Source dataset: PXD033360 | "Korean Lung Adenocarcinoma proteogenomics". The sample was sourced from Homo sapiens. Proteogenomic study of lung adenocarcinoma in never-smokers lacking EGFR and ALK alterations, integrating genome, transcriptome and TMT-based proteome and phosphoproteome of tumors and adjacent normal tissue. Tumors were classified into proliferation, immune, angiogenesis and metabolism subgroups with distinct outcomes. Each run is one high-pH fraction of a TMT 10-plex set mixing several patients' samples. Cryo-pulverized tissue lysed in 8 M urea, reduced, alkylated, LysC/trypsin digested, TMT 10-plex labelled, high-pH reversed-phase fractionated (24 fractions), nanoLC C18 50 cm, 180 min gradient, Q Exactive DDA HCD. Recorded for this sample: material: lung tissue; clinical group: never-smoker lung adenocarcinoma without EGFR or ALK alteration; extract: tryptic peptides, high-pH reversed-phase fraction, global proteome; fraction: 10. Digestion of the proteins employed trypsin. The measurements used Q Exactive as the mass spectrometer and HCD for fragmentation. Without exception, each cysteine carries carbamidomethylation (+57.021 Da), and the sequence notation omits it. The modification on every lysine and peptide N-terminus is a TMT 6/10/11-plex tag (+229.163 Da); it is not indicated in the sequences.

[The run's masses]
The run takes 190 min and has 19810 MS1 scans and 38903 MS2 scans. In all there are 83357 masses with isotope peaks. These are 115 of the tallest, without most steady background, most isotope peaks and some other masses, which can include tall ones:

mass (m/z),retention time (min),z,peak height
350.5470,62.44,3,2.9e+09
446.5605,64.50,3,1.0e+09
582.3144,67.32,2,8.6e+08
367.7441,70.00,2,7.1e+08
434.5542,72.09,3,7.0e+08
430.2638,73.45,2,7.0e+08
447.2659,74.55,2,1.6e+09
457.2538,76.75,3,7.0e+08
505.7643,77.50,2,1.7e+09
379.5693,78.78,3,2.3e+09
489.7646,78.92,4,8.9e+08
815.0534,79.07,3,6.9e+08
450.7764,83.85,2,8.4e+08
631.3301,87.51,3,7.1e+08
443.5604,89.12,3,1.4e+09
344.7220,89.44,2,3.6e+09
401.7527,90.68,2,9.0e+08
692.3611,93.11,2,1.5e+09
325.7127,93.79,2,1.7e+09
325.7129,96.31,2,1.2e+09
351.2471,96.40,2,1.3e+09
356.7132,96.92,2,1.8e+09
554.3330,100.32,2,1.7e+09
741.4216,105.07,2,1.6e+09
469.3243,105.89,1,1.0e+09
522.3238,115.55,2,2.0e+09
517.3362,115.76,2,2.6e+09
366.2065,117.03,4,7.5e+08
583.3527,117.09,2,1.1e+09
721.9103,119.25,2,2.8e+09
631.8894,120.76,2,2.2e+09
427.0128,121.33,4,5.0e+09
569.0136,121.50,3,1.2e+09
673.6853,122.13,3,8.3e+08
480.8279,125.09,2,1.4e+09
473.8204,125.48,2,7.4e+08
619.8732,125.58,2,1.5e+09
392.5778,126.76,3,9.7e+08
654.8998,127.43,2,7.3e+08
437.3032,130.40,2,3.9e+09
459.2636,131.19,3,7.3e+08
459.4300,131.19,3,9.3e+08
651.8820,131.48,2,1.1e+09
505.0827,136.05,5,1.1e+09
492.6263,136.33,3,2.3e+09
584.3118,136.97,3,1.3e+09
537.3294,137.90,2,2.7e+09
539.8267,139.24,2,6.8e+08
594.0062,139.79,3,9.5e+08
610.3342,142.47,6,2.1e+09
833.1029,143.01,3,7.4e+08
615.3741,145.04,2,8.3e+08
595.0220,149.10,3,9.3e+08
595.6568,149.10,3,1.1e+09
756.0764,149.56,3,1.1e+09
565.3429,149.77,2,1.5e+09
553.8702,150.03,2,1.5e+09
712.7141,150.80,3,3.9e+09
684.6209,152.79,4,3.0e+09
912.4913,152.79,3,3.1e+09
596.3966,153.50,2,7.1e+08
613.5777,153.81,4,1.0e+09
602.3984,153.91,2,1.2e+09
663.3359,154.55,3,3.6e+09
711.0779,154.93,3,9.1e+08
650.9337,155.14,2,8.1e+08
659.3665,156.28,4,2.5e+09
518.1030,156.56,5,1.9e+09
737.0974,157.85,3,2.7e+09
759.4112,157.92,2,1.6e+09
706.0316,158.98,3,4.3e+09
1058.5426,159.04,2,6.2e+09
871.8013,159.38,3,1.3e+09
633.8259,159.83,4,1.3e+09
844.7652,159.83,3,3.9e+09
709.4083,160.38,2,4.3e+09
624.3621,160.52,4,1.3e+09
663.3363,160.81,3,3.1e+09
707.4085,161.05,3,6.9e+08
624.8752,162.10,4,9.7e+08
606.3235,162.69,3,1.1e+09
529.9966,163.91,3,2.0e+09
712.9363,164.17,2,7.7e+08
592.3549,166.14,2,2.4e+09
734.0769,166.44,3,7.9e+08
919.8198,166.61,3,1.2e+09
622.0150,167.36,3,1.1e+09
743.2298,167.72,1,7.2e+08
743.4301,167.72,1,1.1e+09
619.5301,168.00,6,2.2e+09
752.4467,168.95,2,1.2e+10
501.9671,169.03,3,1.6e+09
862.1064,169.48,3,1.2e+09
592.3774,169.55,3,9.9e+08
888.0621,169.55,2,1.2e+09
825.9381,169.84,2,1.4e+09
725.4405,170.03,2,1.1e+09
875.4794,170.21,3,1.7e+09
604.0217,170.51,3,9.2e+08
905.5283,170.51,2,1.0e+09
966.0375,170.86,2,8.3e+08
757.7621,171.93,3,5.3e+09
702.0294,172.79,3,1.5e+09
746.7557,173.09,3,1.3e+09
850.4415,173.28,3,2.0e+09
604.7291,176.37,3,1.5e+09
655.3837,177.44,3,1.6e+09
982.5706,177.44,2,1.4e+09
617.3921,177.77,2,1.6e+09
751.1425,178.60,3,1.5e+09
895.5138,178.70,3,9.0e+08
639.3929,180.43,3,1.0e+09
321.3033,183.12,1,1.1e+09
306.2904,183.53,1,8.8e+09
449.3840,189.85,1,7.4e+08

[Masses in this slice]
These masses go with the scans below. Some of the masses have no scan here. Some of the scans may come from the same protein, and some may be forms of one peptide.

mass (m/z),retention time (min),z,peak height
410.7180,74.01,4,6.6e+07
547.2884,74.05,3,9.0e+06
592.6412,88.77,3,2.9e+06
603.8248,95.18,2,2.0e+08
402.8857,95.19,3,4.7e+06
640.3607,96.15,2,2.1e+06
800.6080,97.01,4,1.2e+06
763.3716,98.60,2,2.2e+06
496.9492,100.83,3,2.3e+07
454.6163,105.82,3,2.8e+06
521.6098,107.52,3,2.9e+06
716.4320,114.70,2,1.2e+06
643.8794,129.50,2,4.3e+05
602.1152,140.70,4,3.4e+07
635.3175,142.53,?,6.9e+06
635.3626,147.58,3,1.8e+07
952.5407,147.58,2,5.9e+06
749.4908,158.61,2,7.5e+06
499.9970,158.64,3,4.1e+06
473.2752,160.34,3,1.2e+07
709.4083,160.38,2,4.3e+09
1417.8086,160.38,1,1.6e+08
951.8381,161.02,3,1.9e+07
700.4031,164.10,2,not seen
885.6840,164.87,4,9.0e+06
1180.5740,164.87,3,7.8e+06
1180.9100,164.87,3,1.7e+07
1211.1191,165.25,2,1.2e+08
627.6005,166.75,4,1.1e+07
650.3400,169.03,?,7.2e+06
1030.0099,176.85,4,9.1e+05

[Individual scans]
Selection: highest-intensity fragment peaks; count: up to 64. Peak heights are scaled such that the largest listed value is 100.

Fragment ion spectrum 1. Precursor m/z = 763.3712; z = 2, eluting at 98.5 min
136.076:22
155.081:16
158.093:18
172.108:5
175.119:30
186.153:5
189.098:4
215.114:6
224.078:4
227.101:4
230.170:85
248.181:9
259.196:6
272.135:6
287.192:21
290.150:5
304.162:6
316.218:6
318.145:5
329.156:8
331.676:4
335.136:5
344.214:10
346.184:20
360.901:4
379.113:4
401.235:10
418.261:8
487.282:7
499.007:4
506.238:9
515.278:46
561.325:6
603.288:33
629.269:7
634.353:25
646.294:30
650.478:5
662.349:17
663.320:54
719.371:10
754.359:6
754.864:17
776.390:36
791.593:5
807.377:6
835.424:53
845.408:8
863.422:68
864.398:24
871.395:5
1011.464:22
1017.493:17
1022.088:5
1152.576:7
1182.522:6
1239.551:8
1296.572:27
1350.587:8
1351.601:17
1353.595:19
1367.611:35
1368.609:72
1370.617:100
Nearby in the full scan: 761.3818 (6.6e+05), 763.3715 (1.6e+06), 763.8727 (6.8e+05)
Likeliest peptide: GGGNFGGSPGYGGGR - 99%
Source protein: Heterogeneous nuclear ribonucleoproteins A2/B1 (HNRNPA2B1, P22626)
Annotated peaks: y1 at 175.119, y4 at 346.184, y7 at 663.320, y9 at 807.377, y10 at 864.398, y11 at 1011.464, y11^2+ at 506.238, y13 at 1182.522, y14 at 1239.551, b1 at 287.192, b2 at 344.214, b3 at 401.235, b4 at 515.278, b5 at 662.349, b6 at 719.371, b7 at 776.390, b8 at 863.422, b10 at 1017.493, y1-NH3 at 158.093, y2-NH3 at 215.114, y3-NH3 at 272.135, y4-NH3 at 329.156, y7-NH3 at 646.294, b8-H2O at 845.408, a1 at 259.196, a2 at 316.218, a4 at 487.282, a5 at 634.353, a8 at 835.424, prec-H2O^2+ at 754.359, prec-NH3^2+ at 754.864, int. PG at 155.081, int. PGY at 318.145, int. GYGG at 335.136, imm(Y) at 136.076, intact tag at 230.170

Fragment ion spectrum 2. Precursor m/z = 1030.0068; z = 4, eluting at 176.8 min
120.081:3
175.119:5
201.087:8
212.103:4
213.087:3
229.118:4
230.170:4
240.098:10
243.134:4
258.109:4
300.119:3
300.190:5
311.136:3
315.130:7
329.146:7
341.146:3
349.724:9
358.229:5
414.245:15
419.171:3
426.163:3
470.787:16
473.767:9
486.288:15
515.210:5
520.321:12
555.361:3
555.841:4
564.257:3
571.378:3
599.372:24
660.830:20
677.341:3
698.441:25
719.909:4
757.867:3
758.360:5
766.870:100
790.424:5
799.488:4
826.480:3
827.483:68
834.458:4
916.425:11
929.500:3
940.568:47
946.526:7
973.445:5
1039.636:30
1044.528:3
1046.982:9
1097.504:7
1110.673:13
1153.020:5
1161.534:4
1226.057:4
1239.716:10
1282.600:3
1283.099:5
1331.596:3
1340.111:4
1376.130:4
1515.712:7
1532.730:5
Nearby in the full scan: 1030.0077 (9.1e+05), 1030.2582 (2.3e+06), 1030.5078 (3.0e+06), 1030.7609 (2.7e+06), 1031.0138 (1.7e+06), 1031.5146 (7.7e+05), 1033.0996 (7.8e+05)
Likeliest peptide: QQLVELVAEQADLEQTFNPSDPDCVDRLLQCTR - 99%
Source protein: Apoptosis inhibitor 5 (API5, Q9BZZ5)
Annotated peaks: y1 at 175.119, y4 at 564.257, y5 at 677.341, y6 at 790.424, y7 at 946.526, y7^2+ at 473.767, y10^2+ at 660.830, y12 at 1532.730, y12^2+ at 766.870, y15^2+ at 916.425, y16^2+ at 973.445, y17^2+ at 1046.982, y18^2+ at 1097.504, y19^2+ at 1161.534, y20^2+ at 1226.057, y21^2+ at 1282.600, y22^2+ at 1340.111, b1 at 358.229, b2 at 486.288, b3 at 599.372, b4 at 698.441, b5 at 827.483, b6 at 940.568, b7 at 1039.636, b8 at 1110.673, b9 at 1239.716, y3-NH3 at 419.171, y7-NH3 at 929.500, y8-NH3 at 1044.528, y12-NH3 at 1515.712, y12-H2O^2+ at 757.867, y12-NH3^2+ at 758.360, y19-NH3^2+ at 1153.020, y22-NH3^2+ at 1331.596, a3 at 571.378, a5 at 799.488, int. AE at 201.087, int. NP at 212.103, int. DP at 213.087, int. VE at 229.118, int. EQ-H2O at 240.098, int. EL at 243.134, int. EQ at 258.109, int. PSD at 300.119, int. AEQ-H2O at 311.136, int. QAD at 315.130, int. AEQ at 329.146, imm(F) at 120.081, intact tag at 230.170, y21^2+ iso1 at 1283.099

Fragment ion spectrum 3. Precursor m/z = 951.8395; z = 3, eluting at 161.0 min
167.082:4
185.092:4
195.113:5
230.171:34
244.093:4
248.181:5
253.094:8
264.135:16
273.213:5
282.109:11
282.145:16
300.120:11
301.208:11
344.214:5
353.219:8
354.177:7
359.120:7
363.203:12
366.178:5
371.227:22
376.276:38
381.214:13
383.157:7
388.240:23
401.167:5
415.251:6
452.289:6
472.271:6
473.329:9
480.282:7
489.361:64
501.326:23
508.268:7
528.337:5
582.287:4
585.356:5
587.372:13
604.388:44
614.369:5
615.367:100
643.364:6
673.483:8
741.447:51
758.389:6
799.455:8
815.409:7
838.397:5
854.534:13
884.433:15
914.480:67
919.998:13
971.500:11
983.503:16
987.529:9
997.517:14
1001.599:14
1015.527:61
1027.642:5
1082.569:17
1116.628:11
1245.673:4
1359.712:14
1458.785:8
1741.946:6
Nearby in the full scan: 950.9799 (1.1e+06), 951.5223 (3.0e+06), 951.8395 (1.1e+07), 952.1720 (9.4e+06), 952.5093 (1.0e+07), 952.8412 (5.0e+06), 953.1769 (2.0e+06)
Likeliest peptide: ASLNPSDTPPSVVNEDFLHDLK - 99%
Source protein: Alkyldihydroxyacetonephosphate synthase, peroxisomal (AGPS, O00116)
Annotated peaks: y1 at 376.276, y2 at 489.361, y3 at 604.388, y4 at 741.447, y4^2+ at 371.227, y5 at 854.534, y6 at 1001.599, y7 at 1116.628, y8 at 1245.673, y9 at 1359.712, y10 at 1458.785, y13 at 1741.946, y14^2+ at 919.998, b1 at 301.208, b2 at 388.240, b3 at 501.326, b4 at 615.367, b6 at 799.455, b7 at 914.480, b8 at 1015.527, b8-H2O at 997.517, a1 at 273.213, a3 at 473.329, a4 at 587.372, a8 at 987.529, int. PS-H2O at 167.082, int. PS at 185.092, int. PP at 195.113, int. NE at 244.093, int. HD at 253.094, int. PPS-H2O at 264.135, int. PSD-H2O at 282.109, int. PPS at 282.145, int. PSD at 300.120, int. NED at 359.120, int. LHD at 366.178, int. PPSV at 381.214, int. PSDT at 401.167, int. PPSVV at 480.282, intact tag at 230.171

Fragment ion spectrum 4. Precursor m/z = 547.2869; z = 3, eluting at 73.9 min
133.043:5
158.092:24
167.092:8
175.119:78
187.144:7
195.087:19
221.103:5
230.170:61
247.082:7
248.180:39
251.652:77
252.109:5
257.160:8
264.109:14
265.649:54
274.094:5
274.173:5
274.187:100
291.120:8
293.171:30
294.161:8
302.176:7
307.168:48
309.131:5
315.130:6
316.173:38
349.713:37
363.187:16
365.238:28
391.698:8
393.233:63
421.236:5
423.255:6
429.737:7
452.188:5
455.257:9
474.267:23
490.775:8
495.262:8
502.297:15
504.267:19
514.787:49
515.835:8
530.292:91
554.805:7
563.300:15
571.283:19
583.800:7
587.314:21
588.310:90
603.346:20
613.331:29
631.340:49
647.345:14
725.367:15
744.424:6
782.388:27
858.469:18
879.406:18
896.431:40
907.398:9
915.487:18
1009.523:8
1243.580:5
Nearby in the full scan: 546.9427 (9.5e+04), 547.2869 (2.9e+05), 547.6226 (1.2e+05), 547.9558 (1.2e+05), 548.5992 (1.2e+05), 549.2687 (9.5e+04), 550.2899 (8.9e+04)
Likeliest peptide: YHTINGHNAEVR - 99%
Source protein: Heterogeneous nuclear ribonucleoproteins A2/B1 (HNRNPA2B1, P22626)
Annotated peaks: y1 at 175.119, y2 at 274.187, y4 at 474.267, y5 at 588.310, y6 at 725.367, y6^2+ at 363.187, y7 at 782.388, y7^2+ at 391.698, y8 at 896.431, y9 at 1009.523, b1 at 393.233, b2 at 530.292, b2^2+ at 265.649, b3 at 631.340, b3^2+ at 316.173, b4 at 744.424, b5 at 858.469, b5^2+ at 429.737, b6 at 915.487, b8^2+ at 583.800, y1-NH3 at 158.092, y2-NH3 at 257.160, y5-NH3 at 571.283, y8-NH3 at 879.406, b3-H2O at 613.331, b3-H2O^2+ at 307.168, a1 at 365.238, a2 at 502.297, a3 at 603.346, int. GH-CO at 167.092, int. GH at 195.087, int. HN at 252.109, int. NGH at 309.131, int. NAE at 315.130, int. HNAE at 452.188, intact tag at 230.170

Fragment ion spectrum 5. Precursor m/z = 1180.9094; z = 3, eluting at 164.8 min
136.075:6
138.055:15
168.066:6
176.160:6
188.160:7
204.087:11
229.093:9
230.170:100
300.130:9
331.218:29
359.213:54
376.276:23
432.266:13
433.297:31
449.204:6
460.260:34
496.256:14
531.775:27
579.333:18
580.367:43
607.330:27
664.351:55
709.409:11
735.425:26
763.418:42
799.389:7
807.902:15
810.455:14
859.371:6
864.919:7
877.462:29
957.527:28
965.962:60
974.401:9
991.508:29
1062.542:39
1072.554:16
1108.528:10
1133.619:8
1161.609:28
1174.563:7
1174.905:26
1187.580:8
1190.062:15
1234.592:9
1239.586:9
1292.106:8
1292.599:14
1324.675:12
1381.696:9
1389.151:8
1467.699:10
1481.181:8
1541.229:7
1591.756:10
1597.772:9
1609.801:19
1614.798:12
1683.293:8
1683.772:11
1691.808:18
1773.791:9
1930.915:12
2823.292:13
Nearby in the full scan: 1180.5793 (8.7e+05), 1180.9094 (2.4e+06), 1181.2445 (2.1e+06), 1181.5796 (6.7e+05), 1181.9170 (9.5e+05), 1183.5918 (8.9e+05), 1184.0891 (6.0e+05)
Likeliest peptide: ETFGVNNAVYGIDAMNPSSRDDFTEFGK as its M+1 isotope - 99%
Source protein: Eukaryotic translation initiation factor 3 subunit J (EIF3J, O75822)
Annotated peaks: y1 at 376.276, y2 at 433.297, y3 at 580.367, y4 at 709.409, y5 at 810.455, y6 at 957.527, y7 at 1072.554, y8 at 1187.580, y12 at 1614.798, y12^2+ at 807.902, y13^2+ at 864.919, y15 at 1930.915, y15^2+ at 965.962, y18^2+ at 1108.528, y19^2+ at 1190.062, y20^2+ at 1239.586, y23^2+ at 1389.151, b1 at 359.213, b2 at 460.260, b3 at 607.330, b4 at 664.351, b5 at 763.418, b6 at 877.462, b7 at 991.508, b8 at 1062.542, b9 at 1161.609, b10 at 1324.675, b11 at 1381.696, b13 at 1609.801, b21^2+ at 1234.592, b22^2+ at 1292.106, y12-NH3 at 1597.772, y12-NH3^2+ at 799.389, a1 at 331.218, a2 at 432.266, a3 at 579.333, a5 at 735.425, a9 at 1133.619, prec-H2O^3+ at 1174.563, prec-NH3^3+ at 1174.905, int. NN at 229.093, int. NNA at 300.130, int. YGID at 449.204, imm(Y) at 136.075, intact tag at 230.170, b22^2+ iso1 at 1292.599

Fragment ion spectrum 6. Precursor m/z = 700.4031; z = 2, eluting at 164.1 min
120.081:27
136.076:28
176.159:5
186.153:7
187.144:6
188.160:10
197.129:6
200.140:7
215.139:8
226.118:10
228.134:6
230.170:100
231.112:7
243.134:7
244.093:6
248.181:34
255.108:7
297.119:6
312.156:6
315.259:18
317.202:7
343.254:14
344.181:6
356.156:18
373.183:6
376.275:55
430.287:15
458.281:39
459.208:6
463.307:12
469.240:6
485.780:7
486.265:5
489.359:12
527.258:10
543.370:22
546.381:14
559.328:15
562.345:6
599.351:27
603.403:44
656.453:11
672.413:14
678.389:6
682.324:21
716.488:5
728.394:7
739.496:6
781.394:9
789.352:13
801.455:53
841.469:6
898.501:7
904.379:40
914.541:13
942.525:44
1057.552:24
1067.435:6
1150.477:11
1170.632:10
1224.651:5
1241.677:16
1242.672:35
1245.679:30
Likeliest peptide: IDTIEIITD[Dehydrated]R - 85%
Source protein: Heterogeneous nuclear ribonucleoproteins A2/B1 (HNRNPA2B1, P22626)
Annotated peaks: y3 at 373.183, y4 at 486.265, y5 at 599.351, y6 at 728.394, y7 at 841.469, y8 at 942.525, y9 at 1057.552, b1 at 343.254, b2 at 458.281, b3 at 559.328, b4 at 672.413, b5 at 801.455, b6 at 914.541, y2-NH3 at 255.108, y3-NH3 at 356.156, y4-NH3 at 469.240, a1 at 315.259, a2 at 430.287, int. ITD[Dehydrated] at 312.156, int. TIE at 344.181, int. DTIE at 459.208, intact tag at 230.170

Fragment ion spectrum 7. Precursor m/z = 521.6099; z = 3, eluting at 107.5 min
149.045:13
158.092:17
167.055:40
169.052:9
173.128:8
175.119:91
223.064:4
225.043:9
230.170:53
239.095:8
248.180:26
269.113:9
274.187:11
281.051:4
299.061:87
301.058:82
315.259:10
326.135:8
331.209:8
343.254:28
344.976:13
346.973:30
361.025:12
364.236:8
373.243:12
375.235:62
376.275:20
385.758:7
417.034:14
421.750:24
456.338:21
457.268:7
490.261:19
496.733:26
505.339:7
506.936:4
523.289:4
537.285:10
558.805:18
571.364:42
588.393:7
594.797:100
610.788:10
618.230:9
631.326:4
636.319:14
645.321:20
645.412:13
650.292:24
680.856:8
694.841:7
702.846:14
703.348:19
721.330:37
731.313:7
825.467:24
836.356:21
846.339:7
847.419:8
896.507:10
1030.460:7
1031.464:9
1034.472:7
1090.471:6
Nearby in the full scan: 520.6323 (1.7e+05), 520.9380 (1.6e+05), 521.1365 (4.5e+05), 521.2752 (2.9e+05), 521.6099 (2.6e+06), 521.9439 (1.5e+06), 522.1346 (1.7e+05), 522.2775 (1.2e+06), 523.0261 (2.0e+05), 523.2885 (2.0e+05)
Likeliest peptide: LLDRDACDTVR - 99%
Source protein: Hsp70-binding protein 1 (HSPBP1, Q9NZL4)
Annotated peaks: y1 at 175.119, y2 at 274.187, y3 at 375.235, y4 at 490.261, y5 at 650.292, y6 at 721.330, y7 at 836.356, y8^2+ at 496.733, y10^2+ at 610.788, b1 at 343.254, b2 at 456.338, b3 at 571.364, b4^2+ at 364.236, b5^2+ at 421.750, b6^2+ at 457.268, b7^2+ at 537.285, b8^2+ at 594.797, b9^2+ at 645.321, y1-NH3 at 158.092, b5-NH3 at 825.467, b6-NH3 at 896.507, b9-H2O^2+ at 636.319, a1 at 315.259, intact tag at 230.170

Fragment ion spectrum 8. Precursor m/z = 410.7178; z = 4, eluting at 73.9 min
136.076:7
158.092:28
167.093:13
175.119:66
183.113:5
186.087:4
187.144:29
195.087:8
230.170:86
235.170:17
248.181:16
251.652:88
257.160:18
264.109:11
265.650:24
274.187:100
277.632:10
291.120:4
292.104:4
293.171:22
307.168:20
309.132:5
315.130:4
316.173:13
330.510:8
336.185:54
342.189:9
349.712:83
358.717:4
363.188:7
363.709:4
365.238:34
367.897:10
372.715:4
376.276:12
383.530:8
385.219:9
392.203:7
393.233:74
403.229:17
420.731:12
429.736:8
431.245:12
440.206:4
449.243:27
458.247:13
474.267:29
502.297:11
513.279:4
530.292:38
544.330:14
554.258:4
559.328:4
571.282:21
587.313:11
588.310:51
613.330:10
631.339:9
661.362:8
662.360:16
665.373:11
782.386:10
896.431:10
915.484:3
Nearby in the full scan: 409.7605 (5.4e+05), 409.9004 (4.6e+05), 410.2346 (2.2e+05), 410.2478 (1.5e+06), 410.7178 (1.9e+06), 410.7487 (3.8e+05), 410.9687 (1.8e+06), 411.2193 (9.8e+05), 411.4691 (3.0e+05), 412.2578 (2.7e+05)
The same neutral mass as scan 4, at another charge and at about the same time. Recurring here: scan 4's b6, y1, y2, y4, y5, y6^2+, y7 and y8.
Likeliest peptide: YHTINGHNAEVR - 99%
Source protein: Heterogeneous nuclear ribonucleoproteins A2/B1 (HNRNPA2B1, P22626)
Annotated peaks: y1 at 175.119, y2 at 274.187, y3 at 403.229, y4 at 474.267, y5 at 588.310, y6^2+ at 363.188, y7 at 782.386, y8 at 896.431, b1 at 393.233, b2 at 530.292, b2^2+ at 265.650, b3 at 631.339, b3^2+ at 316.173, b4^2+ at 372.715, b5^2+ at 429.736, b6 at 915.484, b6^2+ at 458.247, y1-NH3 at 158.092, y2-NH3 at 257.160, y3-H2O at 385.219, y5-NH3 at 571.282, y8-NH3^2+ at 440.206, b3-H2O at 613.330, b3-H2O^2+ at 307.168, b4-H2O^2+ at 363.709, b5-H2O^2+ at 420.731, b6-H2O^2+ at 449.243, a1 at 365.238, a2 at 502.297, int. GH-CO at 167.093, int. NA at 186.087, int. GH at 195.087, int. NGH at 309.132, int. NAE at 315.130, imm(Y) at 136.076, intact tag at 230.170

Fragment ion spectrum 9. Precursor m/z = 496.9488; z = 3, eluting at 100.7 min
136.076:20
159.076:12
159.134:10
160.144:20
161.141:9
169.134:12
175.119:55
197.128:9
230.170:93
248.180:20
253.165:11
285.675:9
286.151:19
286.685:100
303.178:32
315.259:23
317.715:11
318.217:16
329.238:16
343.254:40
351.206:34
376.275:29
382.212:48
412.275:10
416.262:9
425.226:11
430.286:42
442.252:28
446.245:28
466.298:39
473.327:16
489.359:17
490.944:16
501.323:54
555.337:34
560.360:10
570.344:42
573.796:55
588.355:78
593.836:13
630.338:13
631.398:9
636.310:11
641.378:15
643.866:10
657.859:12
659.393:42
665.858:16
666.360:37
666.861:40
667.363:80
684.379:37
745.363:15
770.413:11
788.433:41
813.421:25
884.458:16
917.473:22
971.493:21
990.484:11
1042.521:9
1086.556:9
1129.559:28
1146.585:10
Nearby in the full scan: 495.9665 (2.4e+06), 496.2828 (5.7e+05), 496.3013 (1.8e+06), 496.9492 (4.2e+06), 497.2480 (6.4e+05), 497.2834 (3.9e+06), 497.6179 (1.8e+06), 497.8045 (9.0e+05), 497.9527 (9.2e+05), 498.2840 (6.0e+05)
Likeliest peptide: ISASAEELRQR - 99%
Source protein: Apolipoprotein A-IV (APOA4, P06727)
Annotated peaks: y1 at 175.119, y2 at 303.178, y4^2+ at 286.685, y5^2+ at 351.206, y10 at 1146.585, y10^2+ at 573.796, b1 at 343.254, b2 at 430.286, b3 at 501.323, b4 at 588.355, b5 at 659.393, b6 at 788.433, b7 at 917.473, b9^2+ at 593.836, b10^2+ at 657.859, y2-NH3 at 286.151, y3-NH3 at 442.252, y4-NH3 at 555.337, y5-NH3 at 684.379, y6-NH3 at 813.421, y7-NH3 at 884.458, y8-NH3 at 971.493, y9-NH3 at 1042.521, y10-NH3 at 1129.559, b2-H2O at 412.275, b4-H2O at 570.344, b5-H2O at 641.378, a1 at 315.259, a3 at 473.327, a4 at 560.360, a5 at 631.398, prec-H2O^3+ at 490.944, int. SA at 159.076, intact tag at 230.170

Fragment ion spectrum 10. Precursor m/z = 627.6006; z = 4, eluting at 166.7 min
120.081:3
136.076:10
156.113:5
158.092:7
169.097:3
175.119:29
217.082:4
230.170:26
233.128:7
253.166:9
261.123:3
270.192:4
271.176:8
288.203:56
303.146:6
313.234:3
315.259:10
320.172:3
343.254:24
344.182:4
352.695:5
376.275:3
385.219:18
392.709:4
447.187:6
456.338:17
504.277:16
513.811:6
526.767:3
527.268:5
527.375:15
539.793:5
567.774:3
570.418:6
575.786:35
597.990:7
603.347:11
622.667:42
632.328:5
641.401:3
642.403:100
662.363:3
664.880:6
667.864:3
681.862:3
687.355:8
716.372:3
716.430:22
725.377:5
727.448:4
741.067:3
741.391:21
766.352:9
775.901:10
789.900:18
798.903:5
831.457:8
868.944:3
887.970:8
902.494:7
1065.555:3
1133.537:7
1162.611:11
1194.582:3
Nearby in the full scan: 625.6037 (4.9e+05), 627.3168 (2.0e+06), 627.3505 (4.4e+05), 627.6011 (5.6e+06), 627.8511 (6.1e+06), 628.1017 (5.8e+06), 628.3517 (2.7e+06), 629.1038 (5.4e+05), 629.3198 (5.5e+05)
Likeliest peptide: LLADIRDYRPYADLVSEIR - 99%
Source protein: Interferon-induced protein 44-like (IFI44L, Q53G44)
Annotated peaks: y1 at 175.119, y2 at 288.203, y4 at 504.277, y5 at 603.347, y6 at 716.430, y7 at 831.457, y8 at 902.494, y9 at 1065.555, y10 at 1162.611, y12^2+ at 741.391, y13^2+ at 798.903, y15^3+ at 622.667, b1 at 343.254, b2 at 456.338, b3 at 527.375, b4 at 642.403, b7^2+ at 513.811, b13^3+ at 597.990, y1-NH3 at 158.092, y2-H2O at 270.192, y2-NH3 at 271.176, y13-H2O^2+ at 789.900, b9-NH3^2+ at 664.880, b13-NH3^2+ at 887.970, a1 at 315.259, int. SE at 217.082, int. PY-CO at 233.128, int. PY at 261.123, int. YR at 320.172, int. DIR at 385.219, int. PYAD at 447.187, imm(Y) at 136.076, intact tag at 230.170

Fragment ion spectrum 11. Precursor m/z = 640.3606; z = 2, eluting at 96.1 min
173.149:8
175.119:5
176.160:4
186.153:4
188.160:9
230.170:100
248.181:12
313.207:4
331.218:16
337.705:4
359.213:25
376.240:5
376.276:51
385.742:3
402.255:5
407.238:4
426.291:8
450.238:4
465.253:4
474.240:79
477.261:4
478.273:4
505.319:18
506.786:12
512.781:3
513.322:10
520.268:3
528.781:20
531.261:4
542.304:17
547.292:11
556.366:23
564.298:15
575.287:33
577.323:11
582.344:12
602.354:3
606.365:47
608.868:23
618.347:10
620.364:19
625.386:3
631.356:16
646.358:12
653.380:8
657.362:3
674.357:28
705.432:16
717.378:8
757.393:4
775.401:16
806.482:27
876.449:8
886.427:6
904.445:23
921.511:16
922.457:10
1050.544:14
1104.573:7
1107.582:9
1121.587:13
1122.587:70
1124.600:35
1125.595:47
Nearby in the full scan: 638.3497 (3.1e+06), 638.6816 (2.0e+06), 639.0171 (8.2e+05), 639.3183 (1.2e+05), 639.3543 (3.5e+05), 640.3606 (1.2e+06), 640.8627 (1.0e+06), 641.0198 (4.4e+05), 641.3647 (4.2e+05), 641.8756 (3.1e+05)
Likeliest peptide: EDTVTEK - 99%
Source protein: Ubiquitin-conjugating enzyme E2 variant 3 (UEVLD, Q8IX04)
Annotated peaks: y1 at 376.276, y2 at 505.319, y3 at 606.365, y4 at 705.432, y5 at 806.482, y6 at 921.511, b1 at 359.213, b2 at 474.240, b3 at 575.287, b4 at 674.357, b5 at 775.401, b6 at 904.445, b5-H2O at 757.393, b6-H2O at 886.427, a1 at 331.218, a3 at 547.292, a4 at 646.358, a6 at 876.449, prec-H2O^2+ at 631.356, intact tag at 230.170

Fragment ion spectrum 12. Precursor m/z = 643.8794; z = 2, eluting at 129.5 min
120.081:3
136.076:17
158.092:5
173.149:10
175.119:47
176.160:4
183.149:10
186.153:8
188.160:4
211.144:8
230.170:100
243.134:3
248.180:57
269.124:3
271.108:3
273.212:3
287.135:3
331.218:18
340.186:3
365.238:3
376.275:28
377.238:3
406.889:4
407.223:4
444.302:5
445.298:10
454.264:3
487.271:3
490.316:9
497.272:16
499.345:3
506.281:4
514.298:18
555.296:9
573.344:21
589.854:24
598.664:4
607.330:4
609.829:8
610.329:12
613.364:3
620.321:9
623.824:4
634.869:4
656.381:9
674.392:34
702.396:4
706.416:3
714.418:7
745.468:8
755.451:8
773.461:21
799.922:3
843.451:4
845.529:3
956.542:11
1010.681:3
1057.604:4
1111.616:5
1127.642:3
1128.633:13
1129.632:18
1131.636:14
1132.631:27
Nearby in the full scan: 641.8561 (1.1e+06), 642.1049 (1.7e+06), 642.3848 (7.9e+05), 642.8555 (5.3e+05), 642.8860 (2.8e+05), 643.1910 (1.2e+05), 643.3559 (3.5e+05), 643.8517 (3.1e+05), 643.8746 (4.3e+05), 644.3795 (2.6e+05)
Likeliest peptide: TLETVPLER - 99%
Source protein: Heterogeneous nuclear ribonucleoproteins A2/B1 (HNRNPA2B1, P22626)
Annotated peaks: y1 at 175.119, y4 at 514.298, y5 at 613.364, y6 at 714.418, y7 at 843.451, y8 at 956.542, b1 at 331.218, b2 at 444.302, b3 at 573.344, b4 at 674.392, b5 at 773.461, y1-NH3 at 158.092, y2-NH3 at 287.135, y4-NH3 at 497.272, b4-H2O at 656.381, b5-H2O at 755.451, a5 at 745.468, prec-H2O^2+ at 634.869, int. PLE at 340.186, intact tag at 230.170

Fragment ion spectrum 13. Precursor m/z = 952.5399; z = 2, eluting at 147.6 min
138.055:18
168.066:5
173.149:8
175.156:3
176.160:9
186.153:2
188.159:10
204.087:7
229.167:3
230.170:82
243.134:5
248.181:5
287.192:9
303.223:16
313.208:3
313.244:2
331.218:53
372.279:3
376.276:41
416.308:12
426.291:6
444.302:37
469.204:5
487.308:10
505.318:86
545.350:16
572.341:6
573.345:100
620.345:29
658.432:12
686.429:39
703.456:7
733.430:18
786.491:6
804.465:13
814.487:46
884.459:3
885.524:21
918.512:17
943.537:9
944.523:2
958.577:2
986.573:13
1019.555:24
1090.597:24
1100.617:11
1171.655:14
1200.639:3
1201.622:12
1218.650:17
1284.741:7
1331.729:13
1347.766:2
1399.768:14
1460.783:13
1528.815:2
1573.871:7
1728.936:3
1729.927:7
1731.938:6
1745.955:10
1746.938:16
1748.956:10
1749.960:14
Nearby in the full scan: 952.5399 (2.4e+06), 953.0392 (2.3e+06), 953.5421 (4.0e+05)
Likeliest peptide: TIEIQATNALDEK - 99%
Source protein: Leucine zipper transcription factor-like protein 1 (LZTFL1, Q9NQ48)
Annotated peaks: y1 at 376.276, y2 at 505.318, y3 at 620.345, y4 at 733.430, y5 at 804.465, y6 at 918.512, y7 at 1019.555, y8 at 1090.597, y9 at 1218.650, y10 at 1331.729, y11 at 1460.783, y12 at 1573.871, b1 at 331.218, b2 at 444.302, b3 at 573.345, b4 at 686.429, b5 at 814.487, b6 at 885.524, b7 at 986.573, b8 at 1100.617, b9 at 1171.655, b10 at 1284.741, b11 at 1399.768, b12 at 1528.815, y2-H2O at 487.308, y9-H2O at 1200.639, y9-NH3 at 1201.622, b2-H2O at 426.291, a1 at 303.223, a2 at 416.308, a3 at 545.350, a4 at 658.432, a5 at 786.491, a7 at 958.577, prec-H2O^2+ at 943.537, int. IE at 243.134, intact tag at 230.170

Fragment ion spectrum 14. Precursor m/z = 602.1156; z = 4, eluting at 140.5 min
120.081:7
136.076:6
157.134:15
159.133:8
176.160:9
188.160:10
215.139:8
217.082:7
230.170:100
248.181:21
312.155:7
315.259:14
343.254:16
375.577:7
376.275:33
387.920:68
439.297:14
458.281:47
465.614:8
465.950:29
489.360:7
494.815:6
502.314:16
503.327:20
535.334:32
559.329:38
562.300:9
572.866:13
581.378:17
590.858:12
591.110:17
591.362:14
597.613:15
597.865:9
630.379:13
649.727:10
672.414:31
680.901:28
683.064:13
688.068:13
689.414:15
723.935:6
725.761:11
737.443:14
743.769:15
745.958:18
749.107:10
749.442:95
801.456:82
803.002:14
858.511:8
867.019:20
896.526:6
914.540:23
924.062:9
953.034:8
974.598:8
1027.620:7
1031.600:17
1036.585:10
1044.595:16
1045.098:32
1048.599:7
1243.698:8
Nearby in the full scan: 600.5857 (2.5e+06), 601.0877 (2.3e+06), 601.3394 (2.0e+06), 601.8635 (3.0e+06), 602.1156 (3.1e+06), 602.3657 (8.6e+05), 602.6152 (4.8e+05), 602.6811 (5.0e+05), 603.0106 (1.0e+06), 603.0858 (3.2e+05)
Likeliest peptide: IDTIEIITDRQSGKK as its M+1 isotope - 99%
Source protein: Heterogeneous nuclear ribonucleoproteins A2/B1 (HNRNPA2B1, P22626)
Annotated peaks: y1 at 376.275, y4^2+ at 439.297, y5^2+ at 503.327, y6^2+ at 581.378, y6^3+ at 387.920, y8^2+ at 689.414, y9^2+ at 745.958, y10^3+ at 535.334, y11^2+ at 867.019, y13^3+ at 649.727, y14^2+ at 1031.600, y14^3+ at 688.068, b1 at 343.254, b2 at 458.281, b3 at 559.329, b4 at 672.414, b5 at 801.456, b6 at 914.540, b7 at 1027.620, b9 at 1243.698, y5-NH3^2+ at 494.815, y6-NH3^2+ at 572.866, y7-NH3^2+ at 630.379, y8-NH3^2+ at 680.901, y9-NH3^2+ at 737.443, y11-NH3^2+ at 858.511, b6-H2O at 896.526, a1 at 315.259, prec-NH3^4+ at 597.613, int. TI at 215.139, int. DT at 217.082, intact tag at 230.170, prec-NH3^4+ iso1 at 597.865

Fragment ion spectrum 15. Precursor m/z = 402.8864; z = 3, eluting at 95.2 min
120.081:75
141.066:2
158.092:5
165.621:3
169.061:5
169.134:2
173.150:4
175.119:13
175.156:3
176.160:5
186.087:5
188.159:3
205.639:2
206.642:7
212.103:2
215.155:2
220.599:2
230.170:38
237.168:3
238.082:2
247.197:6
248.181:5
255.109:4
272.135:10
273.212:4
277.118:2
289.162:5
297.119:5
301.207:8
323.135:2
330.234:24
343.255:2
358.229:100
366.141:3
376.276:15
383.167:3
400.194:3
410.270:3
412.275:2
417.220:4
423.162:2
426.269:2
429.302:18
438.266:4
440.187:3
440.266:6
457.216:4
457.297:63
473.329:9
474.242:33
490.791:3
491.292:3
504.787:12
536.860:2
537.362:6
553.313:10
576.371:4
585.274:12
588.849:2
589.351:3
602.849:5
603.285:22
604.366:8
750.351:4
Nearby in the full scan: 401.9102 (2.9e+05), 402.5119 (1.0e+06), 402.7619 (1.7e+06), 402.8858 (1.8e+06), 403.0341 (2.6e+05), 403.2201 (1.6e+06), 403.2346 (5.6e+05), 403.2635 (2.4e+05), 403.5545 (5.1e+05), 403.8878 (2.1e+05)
Likeliest peptide: QVFEGQNR - 99%
Source protein: Protein ERGIC-53 (LMAN1, P49257)
Annotated peaks: y1 at 175.119, y2 at 289.162, y3 at 417.220, y4 at 474.242, y5 at 603.285, y6 at 750.351, b1 at 358.229, b2 at 457.297, b3 at 604.366, y1-NH3 at 158.092, y2-NH3 at 272.135, y3-NH3 at 400.194, y4-NH3 at 457.216, y5-H2O at 585.274, b2-NH3 at 440.266, a1 at 330.234, a2 at 429.302, a3 at 576.371, int. GQ at 186.087, int. FE at 277.118, imm(F) at 120.081, intact tag at 230.170

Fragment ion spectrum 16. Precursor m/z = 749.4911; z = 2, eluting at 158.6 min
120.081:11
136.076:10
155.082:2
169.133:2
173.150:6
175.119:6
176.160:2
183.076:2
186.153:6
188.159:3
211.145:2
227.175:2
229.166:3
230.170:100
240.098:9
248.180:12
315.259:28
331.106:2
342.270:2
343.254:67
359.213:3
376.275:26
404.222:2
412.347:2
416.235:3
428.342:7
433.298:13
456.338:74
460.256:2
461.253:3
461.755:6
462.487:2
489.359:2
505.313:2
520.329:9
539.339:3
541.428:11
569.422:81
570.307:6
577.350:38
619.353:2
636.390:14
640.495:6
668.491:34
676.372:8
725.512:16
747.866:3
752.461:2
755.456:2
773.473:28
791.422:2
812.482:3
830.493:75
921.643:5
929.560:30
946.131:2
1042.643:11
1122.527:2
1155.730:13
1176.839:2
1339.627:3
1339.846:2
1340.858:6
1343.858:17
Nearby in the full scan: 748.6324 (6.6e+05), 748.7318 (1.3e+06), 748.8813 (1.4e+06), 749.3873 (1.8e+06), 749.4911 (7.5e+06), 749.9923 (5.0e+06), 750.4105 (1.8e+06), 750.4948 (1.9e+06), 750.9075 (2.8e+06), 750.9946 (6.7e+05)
Likeliest peptide: ILLVGPVGSGK - 99%
Source protein: Interferon-induced protein 44-like (IFI44L, Q53G44)
Annotated peaks: y1 at 376.275, y2 at 433.298, y3 at 520.329, y4 at 577.350, y6 at 773.473, y7 at 830.493, y8 at 929.560, y9 at 1042.643, y10 at 1155.730, b1 at 343.254, b2 at 456.338, b3 at 569.422, b4 at 668.491, b5 at 725.512, y6-H2O at 755.456, y7-H2O at 812.482, a1 at 315.259, a2 at 428.342, a3 at 541.428, a4 at 640.495, int. GP at 155.082, int. LL at 227.175, intact tag at 230.170

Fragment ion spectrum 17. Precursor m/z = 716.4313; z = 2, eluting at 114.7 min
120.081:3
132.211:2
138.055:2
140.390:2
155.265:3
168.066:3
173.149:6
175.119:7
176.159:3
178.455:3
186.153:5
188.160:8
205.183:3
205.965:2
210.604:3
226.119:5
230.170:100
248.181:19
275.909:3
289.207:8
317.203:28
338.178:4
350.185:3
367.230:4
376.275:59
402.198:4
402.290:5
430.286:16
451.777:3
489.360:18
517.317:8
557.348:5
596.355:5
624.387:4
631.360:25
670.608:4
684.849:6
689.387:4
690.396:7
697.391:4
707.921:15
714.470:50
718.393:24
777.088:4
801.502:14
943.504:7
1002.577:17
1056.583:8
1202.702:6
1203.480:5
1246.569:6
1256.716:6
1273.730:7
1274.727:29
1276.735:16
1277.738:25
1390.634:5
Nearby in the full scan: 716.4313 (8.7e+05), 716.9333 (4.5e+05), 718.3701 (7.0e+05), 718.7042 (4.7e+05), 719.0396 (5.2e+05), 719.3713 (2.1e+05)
Likeliest peptide: SLSNSPQLK - 99%
Source protein: FYVE, RhoGEF and PH domain-containing protein 5 (FGD5, Q6ZNL6)
Annotated peaks: y1 at 376.275, y2 at 489.360, y4 at 714.470, y5 at 801.502, y7 at 1002.577, b1 at 317.203, b2 at 430.286, b3 at 517.317, b4 at 631.360, b5 at 718.393, b7 at 943.504, b8 at 1056.583, a1 at 289.207, a2 at 402.290, a5 at 690.396, prec-NH3^2+ at 707.921, int. PQ at 226.119, int. LSNS at 402.198, intact tag at 230.170

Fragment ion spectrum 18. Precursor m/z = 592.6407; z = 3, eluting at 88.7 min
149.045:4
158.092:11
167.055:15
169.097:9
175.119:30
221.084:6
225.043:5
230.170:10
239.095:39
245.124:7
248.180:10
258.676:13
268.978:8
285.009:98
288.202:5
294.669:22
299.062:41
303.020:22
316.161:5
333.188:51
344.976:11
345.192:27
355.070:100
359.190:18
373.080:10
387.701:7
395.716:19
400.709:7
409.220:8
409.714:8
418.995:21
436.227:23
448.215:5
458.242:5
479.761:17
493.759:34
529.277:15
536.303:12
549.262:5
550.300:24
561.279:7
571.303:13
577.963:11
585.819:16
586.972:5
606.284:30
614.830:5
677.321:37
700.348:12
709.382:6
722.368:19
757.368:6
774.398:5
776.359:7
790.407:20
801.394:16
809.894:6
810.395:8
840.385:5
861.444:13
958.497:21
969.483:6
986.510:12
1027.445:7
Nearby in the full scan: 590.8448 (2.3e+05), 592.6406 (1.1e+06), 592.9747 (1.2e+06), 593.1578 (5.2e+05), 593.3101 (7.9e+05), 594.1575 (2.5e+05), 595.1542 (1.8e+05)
Likeliest peptide: SRDETPALAGTDASR - 99%
Source protein: Thrombospondin type-1 domain-containing protein 4 (THSD4, Q6ZMP0)
Annotated peaks: y1 at 175.119, y3 at 333.188, y4 at 448.215, y5 at 549.262, y6 at 606.284, y7 at 677.321, y8 at 790.407, y9 at 861.444, y10 at 958.497, b3^2+ at 294.669, b4^2+ at 359.190, b5^2+ at 409.714, b6^2+ at 458.242, b7 at 986.510, b7^2+ at 493.759, b8^2+ at 550.300, b9^2+ at 585.819, b12^2+ at 722.368, y1-NH3 at 158.092, y2-NH3 at 245.124, y3-NH3 at 316.161, b3-NH3 at 571.303, b4-NH3 at 700.348, b5-H2O^2+ at 400.709, b7-NH3 at 969.483, int. PA at 169.097, intact tag at 230.170

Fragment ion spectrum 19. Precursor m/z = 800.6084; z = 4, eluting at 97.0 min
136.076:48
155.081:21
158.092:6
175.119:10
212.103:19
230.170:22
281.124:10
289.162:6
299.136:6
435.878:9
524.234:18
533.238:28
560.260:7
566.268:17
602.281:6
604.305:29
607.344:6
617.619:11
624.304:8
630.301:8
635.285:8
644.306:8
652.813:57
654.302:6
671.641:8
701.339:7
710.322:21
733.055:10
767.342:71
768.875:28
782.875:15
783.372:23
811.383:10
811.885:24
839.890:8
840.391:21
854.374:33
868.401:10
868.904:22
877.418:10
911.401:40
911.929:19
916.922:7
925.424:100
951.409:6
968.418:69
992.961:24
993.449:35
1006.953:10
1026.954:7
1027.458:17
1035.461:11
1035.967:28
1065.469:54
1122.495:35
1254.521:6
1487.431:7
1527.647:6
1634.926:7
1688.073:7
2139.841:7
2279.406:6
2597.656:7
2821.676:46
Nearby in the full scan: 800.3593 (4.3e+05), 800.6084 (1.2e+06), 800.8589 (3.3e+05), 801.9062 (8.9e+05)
Likeliest peptide: SGNFGGSRNM[Oxidation]GGPYGGGNYGPGGSGGSGGYGGR as its M+2 isotope - 75%; alternatively SGNFGGSRNMGGP[Oxidation]YGGGNYGPGGSGGSGGYGGR as its M+2 isotope - 10%
Source protein: Heterogeneous nuclear ribonucleoproteins A2/B1 (HNRNPA2B1, P22626)
Annotated peaks for the leading candidate: y1 at 175.119, y3 at 289.162, y6 at 566.268, y8 at 710.322, y9 at 767.342, y10 at 854.374, y11 at 911.401, y12 at 968.418, y13 at 1065.469, y13^2+ at 533.238, y14 at 1122.495, y1-NH3 at 158.092, y7-H2O at 635.285, y13-H2O^2+ at 524.234, int. GGP at 212.103, int. PGGS at 299.136, imm(Y) at 136.076, intact tag at 230.170

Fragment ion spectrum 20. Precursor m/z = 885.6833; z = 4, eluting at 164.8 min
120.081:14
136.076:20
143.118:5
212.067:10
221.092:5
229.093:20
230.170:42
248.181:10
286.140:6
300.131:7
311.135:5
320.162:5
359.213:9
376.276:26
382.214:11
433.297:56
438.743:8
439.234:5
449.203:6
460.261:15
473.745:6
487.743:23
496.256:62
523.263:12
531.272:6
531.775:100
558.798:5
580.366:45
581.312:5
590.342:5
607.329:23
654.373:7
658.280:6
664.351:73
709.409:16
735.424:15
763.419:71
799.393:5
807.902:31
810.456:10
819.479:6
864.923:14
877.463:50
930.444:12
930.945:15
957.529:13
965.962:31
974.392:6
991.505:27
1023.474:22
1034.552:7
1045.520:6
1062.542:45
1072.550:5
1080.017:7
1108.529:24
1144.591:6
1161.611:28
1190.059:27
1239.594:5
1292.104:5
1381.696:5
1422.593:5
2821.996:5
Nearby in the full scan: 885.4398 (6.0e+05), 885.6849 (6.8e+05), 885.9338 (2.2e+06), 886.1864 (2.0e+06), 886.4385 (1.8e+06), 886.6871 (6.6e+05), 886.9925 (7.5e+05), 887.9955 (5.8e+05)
Likeliest peptide: ETFGVNNAVYGIDAMNPSSRDDFTEFGK - 99%
Source protein: Eukaryotic translation initiation factor 3 subunit J (EIF3J, O75822)
Annotated peaks: y1 at 376.276, y2 at 433.297, y3 at 580.366, y4 at 709.409, y5 at 810.456, y6 at 957.529, y7 at 1072.550, y12^2+ at 807.902, y13^2+ at 864.923, y14^2+ at 930.444, y15^2+ at 965.962, y16^2+ at 1023.474, y17^2+ at 1080.017, y18^2+ at 1108.529, y19^2+ at 1190.059, y20^2+ at 1239.594, b1 at 359.213, b2 at 460.261, b3 at 607.329, b4 at 664.351, b5 at 763.419, b6 at 877.463, b7 at 991.505, b8 at 1062.542, b9 at 1161.611, b11 at 1381.696, b22^2+ at 1292.104, y12-NH3^2+ at 799.393, b8-NH3 at 1045.520, b9-NH3 at 1144.591, a5 at 735.424, a8 at 1034.552, int. YG at 221.092, int. NN at 229.093, int. GID at 286.140, int. NNA at 300.131, int. VYG at 320.162, int. YGID at 449.203, int. PSSRDD at 658.280, imm(F) at 120.081, imm(Y) at 136.076, intact tag at 230.170, y14^2+ iso1 at 930.945

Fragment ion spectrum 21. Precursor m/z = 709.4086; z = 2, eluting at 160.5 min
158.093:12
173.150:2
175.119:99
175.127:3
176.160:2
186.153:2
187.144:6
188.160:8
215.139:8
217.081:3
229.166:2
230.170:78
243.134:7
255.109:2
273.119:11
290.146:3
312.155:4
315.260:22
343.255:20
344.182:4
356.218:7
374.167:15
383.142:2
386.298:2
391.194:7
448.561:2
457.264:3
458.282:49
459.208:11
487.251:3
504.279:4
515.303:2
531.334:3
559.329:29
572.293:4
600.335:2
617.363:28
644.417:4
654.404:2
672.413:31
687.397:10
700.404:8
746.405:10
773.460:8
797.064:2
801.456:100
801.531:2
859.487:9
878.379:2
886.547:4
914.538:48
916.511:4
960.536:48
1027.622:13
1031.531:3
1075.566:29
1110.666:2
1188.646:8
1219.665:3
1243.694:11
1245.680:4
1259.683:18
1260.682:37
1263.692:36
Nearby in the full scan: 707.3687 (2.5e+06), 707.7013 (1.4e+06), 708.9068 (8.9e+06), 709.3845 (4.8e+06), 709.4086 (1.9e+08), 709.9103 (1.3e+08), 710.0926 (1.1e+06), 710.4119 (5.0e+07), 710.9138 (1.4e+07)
Against scan 6, the neutral mass is about 18.01 Da heavier. The peaks in common include that scan's b1, b2, b3, b4, b5 and b6. Moved by the same mass: scan 6's y3 to 391.194, y4 to 504.279, y5 to 617.363, y6 to 746.405, y7 to 859.487.
Likeliest peptide: IDTIEIITDR - 99%
Source protein: Heterogeneous nuclear ribonucleoproteins A2/B1 (HNRNPA2B1, P22626)
Annotated peaks: y1 at 175.119, y2 at 290.146, y3 at 391.194, y4 at 504.279, y5 at 617.363, y6 at 746.405, y7 at 859.487, y8 at 960.536, y9 at 1075.566, b1 at 343.255, b2 at 458.282, b3 at 559.329, b4 at 672.413, b5 at 801.456, b6 at 914.538, b7 at 1027.622, b9 at 1243.694, y1-NH3 at 158.093, y2-NH3 at 273.119, y3-NH3 at 374.167, y4-NH3 at 487.251, y5-NH3 at 600.335, b4-H2O at 654.404, b8-H2O at 1110.666, a1 at 315.260, a3 at 531.334, a4 at 644.417, a5 at 773.460, a6 at 886.547, prec-H2O^2+ at 700.404, int. TI-CO at 187.144, int. TI at 215.139, int. DT at 217.081, int. IE at 243.134, int. TIE at 344.182, int. IEI at 356.218, int. TIEI at 457.264, int. DTIE at 459.208, intact tag at 230.170

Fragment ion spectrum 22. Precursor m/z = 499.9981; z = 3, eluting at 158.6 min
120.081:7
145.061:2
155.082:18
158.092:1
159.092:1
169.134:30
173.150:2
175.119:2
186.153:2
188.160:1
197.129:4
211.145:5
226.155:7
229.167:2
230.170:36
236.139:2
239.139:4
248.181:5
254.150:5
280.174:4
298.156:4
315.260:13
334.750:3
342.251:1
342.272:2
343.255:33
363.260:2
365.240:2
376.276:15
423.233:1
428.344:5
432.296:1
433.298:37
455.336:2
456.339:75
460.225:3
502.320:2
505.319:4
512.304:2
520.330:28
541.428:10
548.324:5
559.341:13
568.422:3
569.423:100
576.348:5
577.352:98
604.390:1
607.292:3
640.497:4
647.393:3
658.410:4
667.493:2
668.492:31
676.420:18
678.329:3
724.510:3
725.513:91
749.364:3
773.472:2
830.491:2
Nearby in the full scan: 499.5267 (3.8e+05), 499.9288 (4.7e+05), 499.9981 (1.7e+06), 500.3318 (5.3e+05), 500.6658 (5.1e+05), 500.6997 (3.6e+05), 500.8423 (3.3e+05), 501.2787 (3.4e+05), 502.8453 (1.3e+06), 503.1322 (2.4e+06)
The same neutral mass as scan 16, in a different charge state and at about the same time. The peaks in common include scan 16's b4, b5, y1, y2, y3, y4, y6 and y7.
Likeliest peptide: ILLVGPVGSGK - 99%
Source protein: Interferon-induced protein 44-like (IFI44L, Q53G44)
Annotated peaks: y1 at 376.276, y2 at 433.298, y3 at 520.330, y4 at 577.352, y5 at 676.420, y6 at 773.472, y7 at 830.491, b1 at 343.255, b2 at 456.339, b3 at 569.423, b4 at 668.492, b5 at 725.513, y3-H2O at 502.320, y4-H2O at 559.341, y4-H2O^2+ at 280.174, y5-H2O at 658.410, a1 at 315.260, a2 at 428.344, a3 at 541.428, a4 at 640.497, int. GS at 145.061, int. GP at 155.082, int. PV-CO at 169.134, int. PV at 197.129, int. VGP at 254.150, intact tag at 230.170

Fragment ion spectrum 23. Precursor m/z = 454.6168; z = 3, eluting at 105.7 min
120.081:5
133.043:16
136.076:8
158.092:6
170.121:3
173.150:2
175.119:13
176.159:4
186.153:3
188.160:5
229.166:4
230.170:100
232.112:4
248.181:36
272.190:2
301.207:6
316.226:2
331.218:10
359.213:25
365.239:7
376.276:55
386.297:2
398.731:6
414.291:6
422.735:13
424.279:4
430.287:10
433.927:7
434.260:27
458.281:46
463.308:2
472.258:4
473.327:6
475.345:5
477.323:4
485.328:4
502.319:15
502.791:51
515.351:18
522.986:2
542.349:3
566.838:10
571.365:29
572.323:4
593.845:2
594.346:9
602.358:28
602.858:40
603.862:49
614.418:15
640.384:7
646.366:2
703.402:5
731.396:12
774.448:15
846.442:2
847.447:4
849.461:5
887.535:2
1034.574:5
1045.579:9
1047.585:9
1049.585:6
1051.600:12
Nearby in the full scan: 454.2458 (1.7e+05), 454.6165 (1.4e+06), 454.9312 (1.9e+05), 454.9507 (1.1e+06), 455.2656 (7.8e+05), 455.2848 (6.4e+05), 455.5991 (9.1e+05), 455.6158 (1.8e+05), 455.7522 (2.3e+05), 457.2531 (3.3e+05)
Likeliest peptide: EVICVRK - 99%
Source protein: Thrombospondin type-1 domain-containing protein 4 (THSD4, Q6ZMP0)
Annotated peaks: y1 at 376.276, y3^2+ at 316.226, y6^2+ at 502.319, b1 at 359.213, b2 at 458.281, b3 at 571.365, b4 at 731.396, y2-NH3 at 515.351, y3-NH3 at 614.418, y4-NH3 at 774.448, y5-NH3 at 887.535, a1 at 331.218, a2 at 430.287, a4 at 703.402, int. VICV at 472.258, imm(C(cam)) at 133.043, intact tag at 230.170

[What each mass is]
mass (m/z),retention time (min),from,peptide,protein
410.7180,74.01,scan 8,YHTINGHNAEVR,HNRNPA2B1
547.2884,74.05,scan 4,YHTINGHNAEVR,HNRNPA2B1
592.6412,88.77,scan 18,SRDETPALAGTDASR,THSD4
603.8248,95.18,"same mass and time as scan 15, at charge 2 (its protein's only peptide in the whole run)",QVFEGQNR,LMAN1 (rests on one peptide)
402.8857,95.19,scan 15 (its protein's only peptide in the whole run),QVFEGQNR,LMAN1 (rests on one peptide)
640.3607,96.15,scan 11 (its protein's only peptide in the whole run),EDTVTEK,UEVLD (rests on one peptide)
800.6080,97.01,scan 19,SGNFGGSRNM[Oxidation]GGPYGGGNYGPGGSGGSGGYGGR as its M+2 isotope (site uncertain),HNRNPA2B1
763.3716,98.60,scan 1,GGGNFGGSPGYGGGR,HNRNPA2B1
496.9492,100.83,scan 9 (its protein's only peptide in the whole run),ISASAEELRQR,APOA4 (rests on one peptide)
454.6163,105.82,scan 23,EVICVRK,THSD4
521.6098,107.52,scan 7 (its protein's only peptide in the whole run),LLDRDACDTVR,HSPBP1 (rests on one peptide)
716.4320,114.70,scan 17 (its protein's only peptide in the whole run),SLSNSPQLK,FGD5 (rests on one peptide)
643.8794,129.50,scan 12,TLETVPLER,HNRNPA2B1
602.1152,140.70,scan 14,IDTIEIITDRQSGKK as its M+1 isotope,HNRNPA2B1
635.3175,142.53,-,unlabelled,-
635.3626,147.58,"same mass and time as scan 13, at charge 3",TIEIQATNALDEK,LZTFL1
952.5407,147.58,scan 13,TIEIQATNALDEK,LZTFL1
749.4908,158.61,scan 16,ILLVGPVGSGK,IFI44L
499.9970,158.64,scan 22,ILLVGPVGSGK,IFI44L
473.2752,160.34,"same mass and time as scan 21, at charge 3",IDTIEIITDR,HNRNPA2B1
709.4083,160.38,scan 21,IDTIEIITDR,HNRNPA2B1
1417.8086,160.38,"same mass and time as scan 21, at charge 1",IDTIEIITDR,HNRNPA2B1
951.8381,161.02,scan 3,ASLNPSDTPPSVVNEDFLHDLK,AGPS
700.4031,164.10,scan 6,IDTIEIITD[Dehydrated]R,HNRNPA2B1
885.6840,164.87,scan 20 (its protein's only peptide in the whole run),ETFGVNNAVYGIDAMNPSSRDDFTEFGK,EIF3J (rests on one peptide)
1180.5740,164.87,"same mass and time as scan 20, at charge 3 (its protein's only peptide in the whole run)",ETFGVNNAVYGIDAMNPSSRDDFTEFGK,EIF3J (rests on one peptide)
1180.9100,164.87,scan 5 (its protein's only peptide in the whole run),ETFGVNNAVYGIDAMNPSSRDDFTEFGK as its M+1 isotope,EIF3J (rests on one peptide)
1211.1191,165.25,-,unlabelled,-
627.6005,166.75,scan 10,LLADIRDYRPYADLVSEIR,IFI44L
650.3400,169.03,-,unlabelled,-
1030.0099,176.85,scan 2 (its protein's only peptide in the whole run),QQLVELVAEQADLEQTFNPSDPDCVDRLLQCTR,API5 (rests on one peptide)

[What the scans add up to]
- Scans 1, 4, 6, 8, 12, 14, 19 and 21: 6 peptides of Heterogeneous nuclear ribonucleoproteins A2/B1 (HNRNPA2B1, P22626). These scans cover residues 4-12, 138-152, 174-185, 252-266 and 318-350 of its 353 residues.
- Scans 10, 16 and 22: 2 peptides of Interferon-induced protein 44-like (IFI44L, Q53G44). These scans cover residues 181-210 of its 452 residues.
- Scans 18 and 23: 2 peptides of Thrombospondin type-1 domain-containing protein 4 (THSD4, Q6ZMP0). These scans cover residues 117-131 and 876-882 of its 1018 residues.